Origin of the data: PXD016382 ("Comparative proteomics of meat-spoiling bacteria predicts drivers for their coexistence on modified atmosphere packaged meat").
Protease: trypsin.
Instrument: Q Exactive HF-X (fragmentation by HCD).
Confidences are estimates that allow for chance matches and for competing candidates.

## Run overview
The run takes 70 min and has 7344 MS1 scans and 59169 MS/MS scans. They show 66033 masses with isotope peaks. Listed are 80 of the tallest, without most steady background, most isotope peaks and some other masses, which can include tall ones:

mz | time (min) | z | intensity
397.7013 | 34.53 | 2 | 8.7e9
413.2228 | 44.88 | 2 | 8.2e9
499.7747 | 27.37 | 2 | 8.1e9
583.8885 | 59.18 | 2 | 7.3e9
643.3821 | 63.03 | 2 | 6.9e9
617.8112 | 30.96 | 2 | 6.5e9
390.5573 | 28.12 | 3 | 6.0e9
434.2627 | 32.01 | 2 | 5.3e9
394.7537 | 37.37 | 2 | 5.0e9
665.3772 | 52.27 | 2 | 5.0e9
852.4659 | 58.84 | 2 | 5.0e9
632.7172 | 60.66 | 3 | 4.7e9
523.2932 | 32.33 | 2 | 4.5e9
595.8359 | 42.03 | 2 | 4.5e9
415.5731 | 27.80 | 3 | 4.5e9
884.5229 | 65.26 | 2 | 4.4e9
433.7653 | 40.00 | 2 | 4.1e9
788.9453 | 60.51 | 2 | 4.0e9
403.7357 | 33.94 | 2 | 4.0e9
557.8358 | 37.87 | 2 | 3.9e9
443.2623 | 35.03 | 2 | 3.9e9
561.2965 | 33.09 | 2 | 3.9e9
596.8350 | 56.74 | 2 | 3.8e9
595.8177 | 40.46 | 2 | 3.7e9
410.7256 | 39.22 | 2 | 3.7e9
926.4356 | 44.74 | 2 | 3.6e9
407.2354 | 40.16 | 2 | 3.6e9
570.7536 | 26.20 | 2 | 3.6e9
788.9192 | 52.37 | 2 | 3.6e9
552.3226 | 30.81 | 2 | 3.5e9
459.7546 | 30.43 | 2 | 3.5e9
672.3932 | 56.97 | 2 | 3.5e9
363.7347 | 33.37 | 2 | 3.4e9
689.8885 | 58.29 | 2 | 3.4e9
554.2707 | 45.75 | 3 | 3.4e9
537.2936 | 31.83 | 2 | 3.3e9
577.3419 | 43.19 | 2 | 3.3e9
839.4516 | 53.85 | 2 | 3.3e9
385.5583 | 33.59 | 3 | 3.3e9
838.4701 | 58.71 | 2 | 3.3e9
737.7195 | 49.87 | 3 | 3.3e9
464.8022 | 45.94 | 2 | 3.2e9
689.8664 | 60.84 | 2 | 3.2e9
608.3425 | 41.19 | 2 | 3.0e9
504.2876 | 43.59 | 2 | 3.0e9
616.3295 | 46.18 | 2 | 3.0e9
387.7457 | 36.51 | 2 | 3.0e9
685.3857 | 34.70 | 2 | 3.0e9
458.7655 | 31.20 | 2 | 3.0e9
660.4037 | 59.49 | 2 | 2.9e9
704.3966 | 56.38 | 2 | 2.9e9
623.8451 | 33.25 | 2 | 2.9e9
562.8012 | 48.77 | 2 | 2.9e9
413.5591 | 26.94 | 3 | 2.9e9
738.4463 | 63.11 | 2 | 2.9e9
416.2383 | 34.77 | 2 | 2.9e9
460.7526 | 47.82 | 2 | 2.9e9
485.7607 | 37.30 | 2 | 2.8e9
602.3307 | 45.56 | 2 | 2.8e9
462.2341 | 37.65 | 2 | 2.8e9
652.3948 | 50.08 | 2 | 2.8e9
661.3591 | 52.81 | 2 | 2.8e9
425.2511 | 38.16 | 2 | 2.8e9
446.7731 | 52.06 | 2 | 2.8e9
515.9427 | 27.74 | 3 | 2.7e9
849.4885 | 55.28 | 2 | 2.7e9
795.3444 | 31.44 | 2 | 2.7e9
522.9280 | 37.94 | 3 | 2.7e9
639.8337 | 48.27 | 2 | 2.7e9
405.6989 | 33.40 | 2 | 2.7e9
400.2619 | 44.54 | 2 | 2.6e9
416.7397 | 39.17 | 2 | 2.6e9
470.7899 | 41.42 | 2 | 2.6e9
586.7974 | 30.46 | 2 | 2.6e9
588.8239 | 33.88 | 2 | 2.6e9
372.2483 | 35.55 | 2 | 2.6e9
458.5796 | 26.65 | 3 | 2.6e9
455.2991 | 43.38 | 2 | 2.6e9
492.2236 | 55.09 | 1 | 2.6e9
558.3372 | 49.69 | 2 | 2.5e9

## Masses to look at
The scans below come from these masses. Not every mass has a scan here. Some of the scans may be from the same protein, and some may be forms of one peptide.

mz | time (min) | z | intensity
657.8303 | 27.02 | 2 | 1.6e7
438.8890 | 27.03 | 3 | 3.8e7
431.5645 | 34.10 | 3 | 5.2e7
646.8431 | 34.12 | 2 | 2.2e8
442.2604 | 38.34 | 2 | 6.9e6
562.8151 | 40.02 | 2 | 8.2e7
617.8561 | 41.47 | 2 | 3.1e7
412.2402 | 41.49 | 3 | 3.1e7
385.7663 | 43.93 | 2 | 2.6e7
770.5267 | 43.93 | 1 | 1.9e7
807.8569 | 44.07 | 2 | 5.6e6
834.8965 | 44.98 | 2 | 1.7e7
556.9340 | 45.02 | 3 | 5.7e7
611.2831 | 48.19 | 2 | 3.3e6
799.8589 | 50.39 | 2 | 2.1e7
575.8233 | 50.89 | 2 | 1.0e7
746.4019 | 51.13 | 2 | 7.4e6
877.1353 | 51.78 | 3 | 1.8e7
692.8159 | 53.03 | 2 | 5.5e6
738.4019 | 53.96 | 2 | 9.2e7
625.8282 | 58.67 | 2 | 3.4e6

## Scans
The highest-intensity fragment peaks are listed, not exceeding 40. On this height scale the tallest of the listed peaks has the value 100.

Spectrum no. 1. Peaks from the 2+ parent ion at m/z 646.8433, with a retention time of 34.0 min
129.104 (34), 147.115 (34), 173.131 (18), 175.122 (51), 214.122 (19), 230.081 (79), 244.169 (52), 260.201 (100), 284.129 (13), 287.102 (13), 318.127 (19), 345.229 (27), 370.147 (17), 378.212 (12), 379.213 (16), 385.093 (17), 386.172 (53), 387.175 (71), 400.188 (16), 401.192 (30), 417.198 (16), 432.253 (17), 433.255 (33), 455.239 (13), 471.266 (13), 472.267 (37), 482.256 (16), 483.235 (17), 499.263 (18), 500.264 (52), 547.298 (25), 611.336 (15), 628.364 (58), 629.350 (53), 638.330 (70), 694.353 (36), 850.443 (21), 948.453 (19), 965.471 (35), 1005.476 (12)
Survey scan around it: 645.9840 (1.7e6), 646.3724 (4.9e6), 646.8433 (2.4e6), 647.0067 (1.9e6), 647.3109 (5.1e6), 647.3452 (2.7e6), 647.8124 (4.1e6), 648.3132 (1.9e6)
Peak annotations:
| m/z | ion |
|---|---|
| 638.330 | precursor-NH3(2+) |
| 175.122 | y1 |
| 345.229 | y3 |
| 948.453 | b8 |
| 1005.476 | b9 |
Assignment: RLEAEGYEGIR
Match confidence: 90%
Lower-ranked matches: n/a
From: Fe-S cluster assembly ATPase SufC (sufC, A0A291KH10)

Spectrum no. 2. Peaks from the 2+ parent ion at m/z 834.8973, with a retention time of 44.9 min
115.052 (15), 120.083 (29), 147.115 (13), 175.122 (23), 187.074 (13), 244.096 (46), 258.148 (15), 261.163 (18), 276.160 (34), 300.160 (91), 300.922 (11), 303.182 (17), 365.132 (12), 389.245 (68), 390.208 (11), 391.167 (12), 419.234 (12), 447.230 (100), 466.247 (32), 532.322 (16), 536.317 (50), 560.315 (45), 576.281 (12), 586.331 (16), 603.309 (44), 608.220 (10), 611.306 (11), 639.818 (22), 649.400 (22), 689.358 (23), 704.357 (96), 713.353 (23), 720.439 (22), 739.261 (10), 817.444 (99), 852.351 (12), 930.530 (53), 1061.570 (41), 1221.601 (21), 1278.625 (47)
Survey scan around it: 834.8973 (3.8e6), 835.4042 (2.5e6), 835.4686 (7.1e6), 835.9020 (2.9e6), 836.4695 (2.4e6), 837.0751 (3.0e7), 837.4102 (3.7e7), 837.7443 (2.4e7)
Peak annotations:
| m/z | ion |
|---|---|
| 817.444 | y6 |
| 704.357 | y5 |
| 930.530 | y7 |
| 1278.625 | y10 |
| 244.096 | b3 |
| 603.309 | y4 |
| 1061.570 | y8 |
| 466.247 | y3 |
| 120.083 | immonium F |
| 175.122 | y1 |
| 713.353 | y11(2+) |
| 639.818 | y10(2+) |
| 1221.601 | y9 |
| 303.182 | y2 |
| 115.052 | b2 |
| 187.074 | internal-GE |
| 391.167 | b4 |
| 365.132 | internal-FGC[Carbamidomethyl] |
| 852.351 | b8 |
| 611.306 | y9(2+) |
| 739.261 | b7 |
| 608.220 | b6 |
Assignment: GGEFGC[Carbamidomethyl]MIITHYQR
Match confidence: 99%
Lower-ranked matches: n/a
From: Fe-S cluster assembly ATPase SufC (sufC, A0A291KH10)

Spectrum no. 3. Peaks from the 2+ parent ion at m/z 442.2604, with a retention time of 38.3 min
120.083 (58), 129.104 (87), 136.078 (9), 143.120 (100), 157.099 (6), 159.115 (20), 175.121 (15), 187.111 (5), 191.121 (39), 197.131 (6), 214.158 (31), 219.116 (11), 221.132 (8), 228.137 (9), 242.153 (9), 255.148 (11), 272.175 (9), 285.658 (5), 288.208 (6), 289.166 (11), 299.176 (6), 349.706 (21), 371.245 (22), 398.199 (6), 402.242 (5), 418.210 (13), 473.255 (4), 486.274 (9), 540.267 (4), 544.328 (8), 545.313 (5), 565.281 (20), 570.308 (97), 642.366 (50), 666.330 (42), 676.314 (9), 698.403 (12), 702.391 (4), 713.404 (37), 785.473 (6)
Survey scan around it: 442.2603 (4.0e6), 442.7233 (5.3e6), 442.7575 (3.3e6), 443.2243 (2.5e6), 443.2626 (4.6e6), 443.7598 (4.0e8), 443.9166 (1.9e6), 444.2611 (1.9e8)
Peak annotations:
| m/z | ion |
|---|---|
| 143.120 | a1 |
| 713.404 | y6 |
| 486.274 | y4 |
| 299.176 | b2 |
Assignment: K[Acetyl]QVNQPK
Match confidence: 55%
Lower-ranked matches: [Acetyl]-KQVNQPK, 30%
The fragments leave the site open.
From: Polysaccharide biosynthesis protein (KIJ12_04160, A0A9Q3XSR8, Leuconostoc gasicomitatum)

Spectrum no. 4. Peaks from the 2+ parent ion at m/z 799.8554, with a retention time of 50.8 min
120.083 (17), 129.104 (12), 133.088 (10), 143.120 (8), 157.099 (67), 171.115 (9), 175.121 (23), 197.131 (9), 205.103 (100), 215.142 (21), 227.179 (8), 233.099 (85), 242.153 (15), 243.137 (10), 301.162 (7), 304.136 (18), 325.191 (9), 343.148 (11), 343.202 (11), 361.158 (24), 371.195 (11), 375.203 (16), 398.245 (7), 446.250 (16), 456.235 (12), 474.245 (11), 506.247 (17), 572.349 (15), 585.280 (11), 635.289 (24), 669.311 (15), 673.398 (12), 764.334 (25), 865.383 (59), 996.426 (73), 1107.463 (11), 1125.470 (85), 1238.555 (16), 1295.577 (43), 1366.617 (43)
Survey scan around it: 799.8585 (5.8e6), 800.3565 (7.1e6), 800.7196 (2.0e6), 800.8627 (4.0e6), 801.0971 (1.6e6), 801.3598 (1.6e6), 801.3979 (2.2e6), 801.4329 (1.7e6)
Peak annotations:
| m/z | ion |
|---|---|
| 205.103 | a2 |
| 233.099 | b2 |
| 1125.470 | y9 |
| 996.426 | y8 |
| 865.383 | y7 |
| 1366.617 | y12 |
| 1295.577 | y11 |
| 764.334 | y6 |
| 361.158 | b4 |
| 635.289 | y5 |
| 175.121 | y1 |
| 215.142 | internal-LE-CO |
| 304.136 | b3 |
| 506.247 | y4 |
| 1238.555 | y10 |
| 375.203 | y3 |
| 446.250 | a5 |
| 242.153 | internal-AGL |
| 456.235 | b5-H2O |
| 474.245 | b5 |
| 1107.463 | y9-H2O |
| 371.195 | internal-AGLE |
| 585.280 | b6-H2O |
| 343.148 | b4-H2O |
| 243.137 | internal-LE |
| 171.115 | internal-GL |
| 143.120 | internal-GL-CO |
Assignment: TMAGLEMTEEMAER
Match confidence: 99%
Lower-ranked matches: n/a
From: Fe-S cluster assembly ATPase SufC (sufC, A0A291KH10)

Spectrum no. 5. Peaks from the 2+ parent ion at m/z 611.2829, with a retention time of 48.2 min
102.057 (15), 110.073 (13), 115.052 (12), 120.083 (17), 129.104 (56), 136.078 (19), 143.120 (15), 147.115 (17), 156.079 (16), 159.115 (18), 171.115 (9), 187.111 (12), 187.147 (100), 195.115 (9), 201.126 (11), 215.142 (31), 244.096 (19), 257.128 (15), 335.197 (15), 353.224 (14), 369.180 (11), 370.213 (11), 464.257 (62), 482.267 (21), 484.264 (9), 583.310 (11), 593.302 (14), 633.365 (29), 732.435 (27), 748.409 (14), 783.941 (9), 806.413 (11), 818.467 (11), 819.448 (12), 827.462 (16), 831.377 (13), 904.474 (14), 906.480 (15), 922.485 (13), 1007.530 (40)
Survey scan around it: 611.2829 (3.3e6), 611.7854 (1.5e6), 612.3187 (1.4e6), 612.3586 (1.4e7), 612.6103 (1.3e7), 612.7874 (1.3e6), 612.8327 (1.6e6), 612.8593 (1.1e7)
Relative to scan 2, this peptide measures about 447.23 Da lighter. Recurring here: scan 2's b2 and b3. Moved by the same mass: scan 2's y4 to 156.079 (y1 here), y5 to 257.128 (y2 here), y6 to 370.213 (y3 here).
Peak annotations:
| m/z | ion |
|---|---|
| 244.096 | b3 |
| 120.083 | immonium F |
| 156.079 | y1 |
| 257.128 | y2 |
| 102.057 | immonium E |
| 110.073 | immonium H |
| 115.052 | b2 |
| 370.213 | y3 |
Assignment: GGEFGC[Carbamidomethyl]MIITH
Match confidence: 85%
Lower-ranked matches: n/a
From: Fe-S cluster assembly ATPase SufC (sufC, A0A291KH10)

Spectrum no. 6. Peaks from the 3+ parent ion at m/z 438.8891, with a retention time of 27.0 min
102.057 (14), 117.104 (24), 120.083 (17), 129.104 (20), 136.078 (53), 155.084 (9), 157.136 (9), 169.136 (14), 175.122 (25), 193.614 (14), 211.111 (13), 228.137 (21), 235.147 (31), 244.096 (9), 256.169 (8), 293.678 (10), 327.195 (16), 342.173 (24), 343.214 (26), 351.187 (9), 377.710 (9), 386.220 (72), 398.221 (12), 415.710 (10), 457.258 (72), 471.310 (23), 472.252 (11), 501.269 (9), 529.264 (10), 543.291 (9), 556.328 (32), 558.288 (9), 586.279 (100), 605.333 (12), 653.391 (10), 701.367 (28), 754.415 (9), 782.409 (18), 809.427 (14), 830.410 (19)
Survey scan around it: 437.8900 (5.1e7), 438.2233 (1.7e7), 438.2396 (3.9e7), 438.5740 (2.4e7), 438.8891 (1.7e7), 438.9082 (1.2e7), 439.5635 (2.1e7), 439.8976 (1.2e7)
Peak annotations:
| m/z | ion |
|---|---|
| 136.078 | immonium Y |
| 235.147 | a2 |
| 120.083 | immonium F |
| 809.427 | y8 |
| 605.333 | y6 |
| 501.269 | y5-NH3 |
Assignment: YVNEGFSGGEKK
Match confidence: 60%
Lower-ranked matches: n/a
From: Fe-S cluster assembly ATPase SufC (sufC, A0A291KH10), if the peptide is right

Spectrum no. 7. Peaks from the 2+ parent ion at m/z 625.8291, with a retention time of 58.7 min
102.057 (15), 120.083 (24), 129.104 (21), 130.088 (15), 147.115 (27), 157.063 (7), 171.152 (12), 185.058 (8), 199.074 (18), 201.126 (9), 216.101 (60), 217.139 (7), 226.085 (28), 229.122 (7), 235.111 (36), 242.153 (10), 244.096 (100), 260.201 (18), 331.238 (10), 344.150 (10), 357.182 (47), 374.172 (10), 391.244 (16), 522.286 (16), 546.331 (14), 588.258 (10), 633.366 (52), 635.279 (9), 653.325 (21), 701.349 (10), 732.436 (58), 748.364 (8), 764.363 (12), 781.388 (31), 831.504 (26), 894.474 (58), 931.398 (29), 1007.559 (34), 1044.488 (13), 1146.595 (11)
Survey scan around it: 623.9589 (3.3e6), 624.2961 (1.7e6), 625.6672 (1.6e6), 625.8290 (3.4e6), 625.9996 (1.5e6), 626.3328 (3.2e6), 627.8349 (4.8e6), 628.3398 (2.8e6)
Peak annotations:
| m/z | ion |
|---|---|
| 244.096 | b2 |
| 216.101 | a2 |
| 894.474 | y7 |
| 357.182 | b3 |
| 1007.559 | y8 |
| 781.388 | y6 |
| 226.085 | b2-H2O |
| 147.115 | y1 |
| 653.325 | y5 |
| 129.104 | y1-H2O |
| 260.201 | y2 |
| 522.286 | y4 |
| 391.244 | y3 |
| 130.088 | y1-NH3 |
| 102.057 | immonium E |
| 764.363 | y6-NH3 |
| 242.153 | internal-LQ |
Assignment: NEILQMMMIK
Match confidence: 99%
Lower-ranked matches: n/a
From: Fe-S cluster assembly ATPase SufC (sufC, A0A291KH10)

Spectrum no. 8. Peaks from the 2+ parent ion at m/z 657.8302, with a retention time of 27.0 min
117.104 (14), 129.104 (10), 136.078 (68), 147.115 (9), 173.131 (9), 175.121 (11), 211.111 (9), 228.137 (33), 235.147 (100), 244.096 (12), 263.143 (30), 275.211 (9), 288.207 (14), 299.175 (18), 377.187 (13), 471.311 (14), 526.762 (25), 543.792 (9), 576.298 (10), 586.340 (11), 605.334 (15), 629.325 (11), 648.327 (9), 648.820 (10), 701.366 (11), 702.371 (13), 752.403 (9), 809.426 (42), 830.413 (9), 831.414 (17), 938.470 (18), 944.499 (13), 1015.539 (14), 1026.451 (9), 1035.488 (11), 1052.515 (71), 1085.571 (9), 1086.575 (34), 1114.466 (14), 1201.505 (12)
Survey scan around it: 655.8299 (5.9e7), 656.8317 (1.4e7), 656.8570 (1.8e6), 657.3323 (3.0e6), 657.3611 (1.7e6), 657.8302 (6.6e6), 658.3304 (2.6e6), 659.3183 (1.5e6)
Peak annotations:
| m/z | ion |
|---|---|
| 235.147 | a2 |
| 1052.515 | y10 |
| 136.078 | immonium Y |
| 809.426 | y8 |
| 263.143 | b2 |
| 526.762 | y10(2+) |
| 938.470 | y9 |
| 605.334 | y6 |
| 377.187 | b3 |
| 244.096 | internal-NE |
| 1035.488 | y10-NH3 |
| 648.820 | precursor-H2O(2+) |
| 129.104 | y1-H2O |
| 576.298 | y11(2+) |
| 275.211 | y2 |
| 147.115 | y1 |
| 752.403 | y7 |
Assignment: YVNEGFSGGEKK
Match confidence: 99%
Lower-ranked matches: n/a
From: Fe-S cluster assembly ATPase SufC (sufC, A0A291KH10)

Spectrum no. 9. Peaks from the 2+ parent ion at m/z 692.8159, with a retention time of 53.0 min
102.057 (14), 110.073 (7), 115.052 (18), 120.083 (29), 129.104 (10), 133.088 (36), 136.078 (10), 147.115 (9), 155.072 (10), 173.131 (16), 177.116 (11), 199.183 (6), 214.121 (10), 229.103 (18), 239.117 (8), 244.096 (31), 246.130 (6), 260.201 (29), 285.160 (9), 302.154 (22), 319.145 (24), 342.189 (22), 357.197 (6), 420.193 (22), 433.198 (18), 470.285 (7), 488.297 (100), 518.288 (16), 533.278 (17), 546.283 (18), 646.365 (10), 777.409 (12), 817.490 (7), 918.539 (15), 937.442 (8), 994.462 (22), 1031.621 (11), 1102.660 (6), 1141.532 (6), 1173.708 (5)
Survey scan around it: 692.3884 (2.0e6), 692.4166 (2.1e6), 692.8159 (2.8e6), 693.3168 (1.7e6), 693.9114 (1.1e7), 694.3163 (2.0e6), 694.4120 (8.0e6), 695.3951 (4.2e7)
Against scan 5, this peptide measures about 163.07 Da heavier. Shared peaks include scan 5's b2 and b3. Moved by the same mass: that scan's y1 to 319.145 (y2 here), y2 to 420.193 (y3 here), y3 to 533.278 (y4 here).
Peak annotations:
| m/z | ion |
|---|---|
| 244.096 | b3 |
| 120.083 | immonium F |
| 319.145 | y2 |
| 994.462 | y8 |
| 420.193 | y3 |
| 115.052 | b2 |
| 533.278 | y4 |
| 102.057 | immonium E |
| 777.409 | y6 |
| 646.365 | y5 |
| 136.078 | immonium Y |
| 937.442 | y7 |
| 110.073 | immonium H |
| 1141.532 | y9 |
Assignment: GGEFGC[Carbamidomethyl]MIITHY
Match confidence: 99%
Lower-ranked matches: n/a
From: Fe-S cluster assembly ATPase SufC (sufC, A0A291KH10)

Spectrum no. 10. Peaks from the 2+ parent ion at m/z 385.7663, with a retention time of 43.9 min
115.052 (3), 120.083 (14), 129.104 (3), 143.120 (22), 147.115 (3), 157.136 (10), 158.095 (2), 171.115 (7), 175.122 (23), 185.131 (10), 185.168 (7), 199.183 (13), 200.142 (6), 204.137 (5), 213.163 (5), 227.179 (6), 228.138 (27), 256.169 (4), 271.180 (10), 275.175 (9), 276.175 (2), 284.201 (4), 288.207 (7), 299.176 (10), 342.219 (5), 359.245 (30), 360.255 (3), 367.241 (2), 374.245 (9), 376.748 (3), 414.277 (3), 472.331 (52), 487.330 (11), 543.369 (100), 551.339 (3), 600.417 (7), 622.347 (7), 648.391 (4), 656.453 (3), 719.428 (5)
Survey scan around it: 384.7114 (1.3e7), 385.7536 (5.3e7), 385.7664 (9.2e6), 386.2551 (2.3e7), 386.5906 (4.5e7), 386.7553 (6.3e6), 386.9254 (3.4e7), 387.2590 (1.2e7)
Peak annotations:
| m/z | ion |
|---|---|
| 143.120 | a2 |
| 487.330 | y5 |
| 275.175 | y3 |
| 374.245 | y4 |
| 600.417 | y6 |
| 171.115 | b2 |
| 204.137 | y2 |
| 284.201 | b3 |
| 147.115 | y1 |
| 129.104 | y1-H2O |
Assignment: GLILVAGK
Match confidence: 95%
Lower-ranked matches: n/a
From: Nucleoside diphosphate kinase (ndk, A0A2X0RLA0)

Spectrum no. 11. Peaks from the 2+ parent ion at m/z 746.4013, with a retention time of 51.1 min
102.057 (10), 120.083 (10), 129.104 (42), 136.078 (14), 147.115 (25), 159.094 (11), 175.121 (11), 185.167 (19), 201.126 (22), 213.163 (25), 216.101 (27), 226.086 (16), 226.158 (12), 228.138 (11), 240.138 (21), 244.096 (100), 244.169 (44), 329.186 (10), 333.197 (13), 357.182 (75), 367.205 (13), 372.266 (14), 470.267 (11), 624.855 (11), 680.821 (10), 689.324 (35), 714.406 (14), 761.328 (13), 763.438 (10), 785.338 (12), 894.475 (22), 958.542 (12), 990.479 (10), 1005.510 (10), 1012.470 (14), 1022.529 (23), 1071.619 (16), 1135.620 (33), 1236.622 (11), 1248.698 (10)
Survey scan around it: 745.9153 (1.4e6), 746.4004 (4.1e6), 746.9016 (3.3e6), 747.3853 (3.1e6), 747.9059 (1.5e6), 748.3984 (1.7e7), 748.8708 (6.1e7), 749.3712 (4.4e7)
Against scan 7, this peptide measures about 241.14 Da heavier. The peaks in common include scan 7's b2, b3 and y1. Moved by the same mass: that scan's y4 to 763.438 (y6 here), y5 to 894.475 (y7 here), y6 to 1022.529 (y8 here), y7 to 1135.620 (y9 here), y8 to 1248.698 (y10 here).
Peak annotations:
| m/z | ion |
|---|---|
| 244.096 | b2 |
| 357.182 | b3 |
| 244.169 | y2 |
| 129.104 | y1-H2O |
| 1135.620 | y9 |
| 216.101 | a2 |
| 147.115 | y1 |
| 1022.529 | y8 |
| 894.475 | y7 |
| 226.086 | b2-H2O |
| 1071.619 | y9-CH4SO |
| 714.406 | precursor-CH4SO(2+) |
| 372.266 | y3 |
| 226.158 | y2-H2O |
| 470.267 | b4 |
| 624.855 | y10(2+) |
| 1005.510 | y8-NH3 |
| 102.057 | immonium E |
| 1248.698 | y10 |
| 329.186 | a3 |
| 763.438 | y6 |
Assignment: NEILQMM[Oxidation]MIKPK
Match confidence: 50%
Lower-ranked matches: NEILQMMM[Oxidation]IKPK, 45%
The fragments leave the site open.
From: Fe-S cluster assembly ATPase SufC (sufC, A0A291KH10)

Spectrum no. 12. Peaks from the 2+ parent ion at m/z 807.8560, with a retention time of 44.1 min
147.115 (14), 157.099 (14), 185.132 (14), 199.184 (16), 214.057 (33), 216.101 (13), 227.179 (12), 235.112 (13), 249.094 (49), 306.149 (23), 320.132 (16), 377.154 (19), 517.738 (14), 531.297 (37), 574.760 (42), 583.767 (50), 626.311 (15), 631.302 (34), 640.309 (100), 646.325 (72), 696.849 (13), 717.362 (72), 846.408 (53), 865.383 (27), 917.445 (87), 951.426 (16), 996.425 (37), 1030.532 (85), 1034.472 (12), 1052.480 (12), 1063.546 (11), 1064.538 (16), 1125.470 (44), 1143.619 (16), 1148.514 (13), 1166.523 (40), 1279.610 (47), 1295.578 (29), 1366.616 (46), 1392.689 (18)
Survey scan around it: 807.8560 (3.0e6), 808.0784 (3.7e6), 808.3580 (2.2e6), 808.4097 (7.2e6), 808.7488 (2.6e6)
Compared with scan 4, the neutral mass is about 16.00 Da heavier. Recurring here: scan 4's y7, y8, y9, y11 and y12. Shifted by that mass: that scan's b2 to 249.094, b3 to 320.132, b4 to 377.154.
Peak annotations:
| m/z | ion |
|---|---|
| 249.094 | b2 |
| 1366.616 | y12 |
| 1125.470 | y9 |
| 996.425 | y8 |
| 1295.578 | y11 |
| 865.383 | y7 |
| 377.154 | b4 |
| 320.132 | b3 |
Assignment: TM[Oxidation]AGLEMTEEMAER
Match confidence: 90%
Lower-ranked matches: n/a
From: Fe-S cluster assembly ATPase SufC (sufC, A0A291KH10)

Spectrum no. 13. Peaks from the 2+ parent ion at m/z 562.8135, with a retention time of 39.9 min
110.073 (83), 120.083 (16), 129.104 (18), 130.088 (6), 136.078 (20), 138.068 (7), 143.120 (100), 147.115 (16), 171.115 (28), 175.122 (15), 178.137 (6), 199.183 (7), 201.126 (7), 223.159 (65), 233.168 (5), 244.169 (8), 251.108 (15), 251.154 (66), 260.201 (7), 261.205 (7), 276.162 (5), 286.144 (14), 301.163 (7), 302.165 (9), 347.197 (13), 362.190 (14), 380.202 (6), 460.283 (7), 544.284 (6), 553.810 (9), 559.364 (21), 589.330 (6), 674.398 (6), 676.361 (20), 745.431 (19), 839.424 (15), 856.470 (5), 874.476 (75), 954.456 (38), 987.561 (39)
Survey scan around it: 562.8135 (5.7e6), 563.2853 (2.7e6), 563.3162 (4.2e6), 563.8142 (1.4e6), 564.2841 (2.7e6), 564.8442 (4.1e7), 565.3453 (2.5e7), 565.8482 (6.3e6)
Peak annotations:
| m/z | ion |
|---|---|
| 110.073 | immonium H |
| 874.476 | y8 |
| 251.154 | b2 |
| 223.159 | a2 |
| 987.561 | y9 |
| 559.364 | y5 |
| 745.431 | y7 |
| 175.122 | y1 |
| 362.190 | b3-H2O |
| 553.810 | precursor-H2O(2+) |
| 201.126 | internal-SI |
| 674.398 | y6 |
| 380.202 | b3 |
| 856.470 | y8-H2O |
Assignment: HLEADLASIR
Match confidence: 99%
Lower-ranked matches: n/a
From: Nucleoside diphosphate kinase (ndk, A0A2X0RLA0)
Another precursor seems to contribute: GIDYSEIAEK [z=2] - y1 147.115, b2 171.115, y2 276.162, b3 286.144, y3 347.197, y4 460.283, y5 589.330, y6 676.361, y7 839.424, y8 954.456

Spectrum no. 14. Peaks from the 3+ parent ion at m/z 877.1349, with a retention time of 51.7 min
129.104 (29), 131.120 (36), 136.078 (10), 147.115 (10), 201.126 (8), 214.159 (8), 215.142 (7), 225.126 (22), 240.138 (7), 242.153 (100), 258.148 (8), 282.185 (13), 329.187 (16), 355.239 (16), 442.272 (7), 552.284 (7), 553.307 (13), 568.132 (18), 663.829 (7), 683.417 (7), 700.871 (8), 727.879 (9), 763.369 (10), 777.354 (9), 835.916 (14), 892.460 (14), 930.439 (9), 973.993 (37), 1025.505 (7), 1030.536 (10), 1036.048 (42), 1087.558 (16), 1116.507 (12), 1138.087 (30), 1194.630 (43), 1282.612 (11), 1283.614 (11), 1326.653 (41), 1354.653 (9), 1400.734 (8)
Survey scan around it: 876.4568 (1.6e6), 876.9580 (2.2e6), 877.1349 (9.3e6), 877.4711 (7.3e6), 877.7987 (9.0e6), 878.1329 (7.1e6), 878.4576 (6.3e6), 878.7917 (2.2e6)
Peak annotations:
| m/z | ion |
|---|---|
| 242.153 | b2 |
| 1194.630 | y21(2+) |
| 1326.653 | y12 |
| 973.993 | y17(2+) |
| 1138.087 | y20(2+) |
| 129.104 | y1-H2O |
| 225.126 | b2-NH3 |
| 355.239 | b3 |
| 329.187 | internal-LTN |
| 1087.558 | y19(2+) |
| 835.916 | y15(2+) |
| 892.460 | y16(2+) |
| 553.307 | b5-NH3 |
| 1116.507 | y10 |
| 1030.536 | y18(2+) |
| 136.078 | immonium Y |
| 147.115 | y1 |
| 930.439 | y8 |
| 727.879 | y13(2+) |
| 201.126 | internal-LS |
| 214.159 | a2 |
| 258.148 | y2-NH3 |
| 663.829 | y12(2+) |
| 215.142 | internal-LT |
| 442.272 | internal-LTNI |
| 683.417 | b6 |
| 552.284 | y4 |
Assignment: LQLTNIYLSEKPLGESGAYNYQK
Match confidence: 99%
Lower-ranked matches: n/a
From: Peptidase S54 rhomboid domain-containing protein (CNY62_01805, A0A1D2LBJ5)

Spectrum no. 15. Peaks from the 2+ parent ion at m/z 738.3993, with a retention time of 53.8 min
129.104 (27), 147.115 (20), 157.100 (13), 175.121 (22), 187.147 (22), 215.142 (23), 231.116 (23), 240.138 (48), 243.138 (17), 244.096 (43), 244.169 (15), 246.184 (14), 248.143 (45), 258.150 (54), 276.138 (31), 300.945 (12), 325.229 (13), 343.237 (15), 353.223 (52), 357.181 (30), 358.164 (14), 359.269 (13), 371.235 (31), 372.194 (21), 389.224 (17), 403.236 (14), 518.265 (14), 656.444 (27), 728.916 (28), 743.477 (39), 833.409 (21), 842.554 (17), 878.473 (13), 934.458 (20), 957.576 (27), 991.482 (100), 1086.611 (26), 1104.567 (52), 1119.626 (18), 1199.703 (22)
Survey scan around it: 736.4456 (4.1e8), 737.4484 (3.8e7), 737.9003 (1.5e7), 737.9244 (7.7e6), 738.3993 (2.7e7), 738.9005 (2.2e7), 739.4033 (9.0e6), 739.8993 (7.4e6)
Peak annotations:
| m/z | ion |
|---|---|
| 991.482 | y9 |
| 258.150 | b3 |
| 353.223 | b4-H2O |
| 1104.567 | y10 |
| 240.138 | b3-H2O |
| 371.235 | b4 |
| 129.104 | a2 |
| 175.121 | y1 |
| 833.409 | y7 |
| 934.458 | y8 |
| 343.237 | a4 |
| 403.236 | y3 |
| 518.265 | y4 |
| 157.100 | b2 |
Assignment: GVTIIGTSLDDIDR at M+1
Match confidence: 90%
Lower-ranked matches: n/a
From: Carbamoyl phosphate synthase large chain (carB, A0A1D2LXX8)
Another precursor seems to contribute: QFLEDVSPTVIVK [z=2] - y1 147.115, y2 246.184, b2 276.138, y3 359.269, b3 389.224, y6 656.444, y7 743.477, y9 957.576, y11 1199.703

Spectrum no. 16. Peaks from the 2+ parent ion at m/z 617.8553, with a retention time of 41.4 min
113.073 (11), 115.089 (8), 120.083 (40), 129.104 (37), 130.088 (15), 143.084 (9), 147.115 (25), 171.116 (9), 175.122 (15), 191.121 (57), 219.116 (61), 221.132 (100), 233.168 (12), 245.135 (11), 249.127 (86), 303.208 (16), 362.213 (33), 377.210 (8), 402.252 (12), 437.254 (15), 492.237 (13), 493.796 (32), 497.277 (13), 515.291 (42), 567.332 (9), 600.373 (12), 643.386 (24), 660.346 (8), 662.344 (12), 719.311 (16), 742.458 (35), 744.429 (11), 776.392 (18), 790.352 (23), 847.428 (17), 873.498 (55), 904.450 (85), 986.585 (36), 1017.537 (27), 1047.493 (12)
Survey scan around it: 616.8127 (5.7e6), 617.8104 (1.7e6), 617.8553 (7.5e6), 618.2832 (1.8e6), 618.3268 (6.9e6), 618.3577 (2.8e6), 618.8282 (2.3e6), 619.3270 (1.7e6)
Peak annotations:
| m/z | ion |
|---|---|
| 221.132 | a2 |
| 249.127 | b2 |
| 873.498 | y8 |
| 515.291 | y5 |
| 120.083 | immonium F |
| 129.104 | y1-H2O |
| 986.585 | y9 |
| 742.458 | y7 |
| 362.213 | b3 |
| 493.796 | y9(2+) |
| 147.115 | y1 |
| 643.386 | y6 |
| 303.208 | y3 |
| 130.088 | y1-NH3 |
| 437.254 | y8(2+) |
| 497.277 | y5-H2O |
| 245.135 | internal-IM |
| 567.332 | y10(2+) |
Assignment: TFIMVKPDGVK
Match confidence: 99%
Lower-ranked matches: n/a
From: Nucleoside diphosphate kinase (ndk, A0A2X0RLA0)
Another precursor seems to contribute: AFIGANGIDTEK [z=2] - b2 219.116, y3 377.210, y4 492.237, y6 662.344, y7 776.392, y8 847.428, y9 904.450, y10 1017.537

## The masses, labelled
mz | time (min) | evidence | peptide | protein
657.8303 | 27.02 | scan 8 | YVNEGFSGGEKK | sufC
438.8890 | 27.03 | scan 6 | YVNEGFSGGEKK (uncertain) | sufC, if the peptide is right
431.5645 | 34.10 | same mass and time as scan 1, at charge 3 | RLEAEGYEGIR | sufC
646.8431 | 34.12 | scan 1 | RLEAEGYEGIR | sufC
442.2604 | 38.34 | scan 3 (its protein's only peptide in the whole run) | K[Acetyl]QVNQPK (site uncertain) | Polysaccharide biosynthesis protein (A0A9Q3XSR8) (rests on one peptide)
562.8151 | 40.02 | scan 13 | HLEADLASIR | ndk
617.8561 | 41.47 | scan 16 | TFIMVKPDGVK | ndk
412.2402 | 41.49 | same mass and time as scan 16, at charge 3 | TFIMVKPDGVK | ndk
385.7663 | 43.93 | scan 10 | GLILVAGK | ndk
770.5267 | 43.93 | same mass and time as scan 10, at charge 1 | GLILVAGK | ndk
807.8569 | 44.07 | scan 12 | TM[Oxidation]AGLEMTEEMAER | sufC
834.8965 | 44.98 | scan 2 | GGEFGC[Carbamidomethyl]MIITHYQR | sufC
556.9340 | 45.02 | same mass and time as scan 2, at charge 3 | GGEFGC[Carbamidomethyl]MIITHYQR | sufC
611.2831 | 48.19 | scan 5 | GGEFGC[Carbamidomethyl]MIITH | sufC
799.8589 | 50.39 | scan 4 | TMAGLEMTEEMAER | sufC
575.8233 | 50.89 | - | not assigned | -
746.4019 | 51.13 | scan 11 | NEILQMM[Oxidation]MIKPK (site uncertain) | sufC
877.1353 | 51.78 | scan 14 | LQLTNIYLSEKPLGESGAYNYQK | Peptidase S54 rhomboid domain-containing protein (A0A1D2LBJ5)
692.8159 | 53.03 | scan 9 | GGEFGC[Carbamidomethyl]MIITHY | sufC
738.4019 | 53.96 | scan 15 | GVTIIGTSLDDIDR at M+1 | carB
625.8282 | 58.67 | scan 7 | NEILQMMMIK | sufC

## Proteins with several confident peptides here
- Scans 1, 2, 4, 5, 7, 8, 9, 11 and 12: 8 peptides of Fe-S cluster assembly ATPase SufC (sufC, A0A291KH10). These scans cover residues 129-154, 156-167, 195-208 and 237-247 of its 262 residues. Scan 6 may belong here too.
- Scans 10, 13 and 16: 3 peptides of Nucleoside diphosphate kinase (ndk, A0A2X0RLA0). These scans cover residues 4-14, 29-36 and 93-102 of its 137 residues.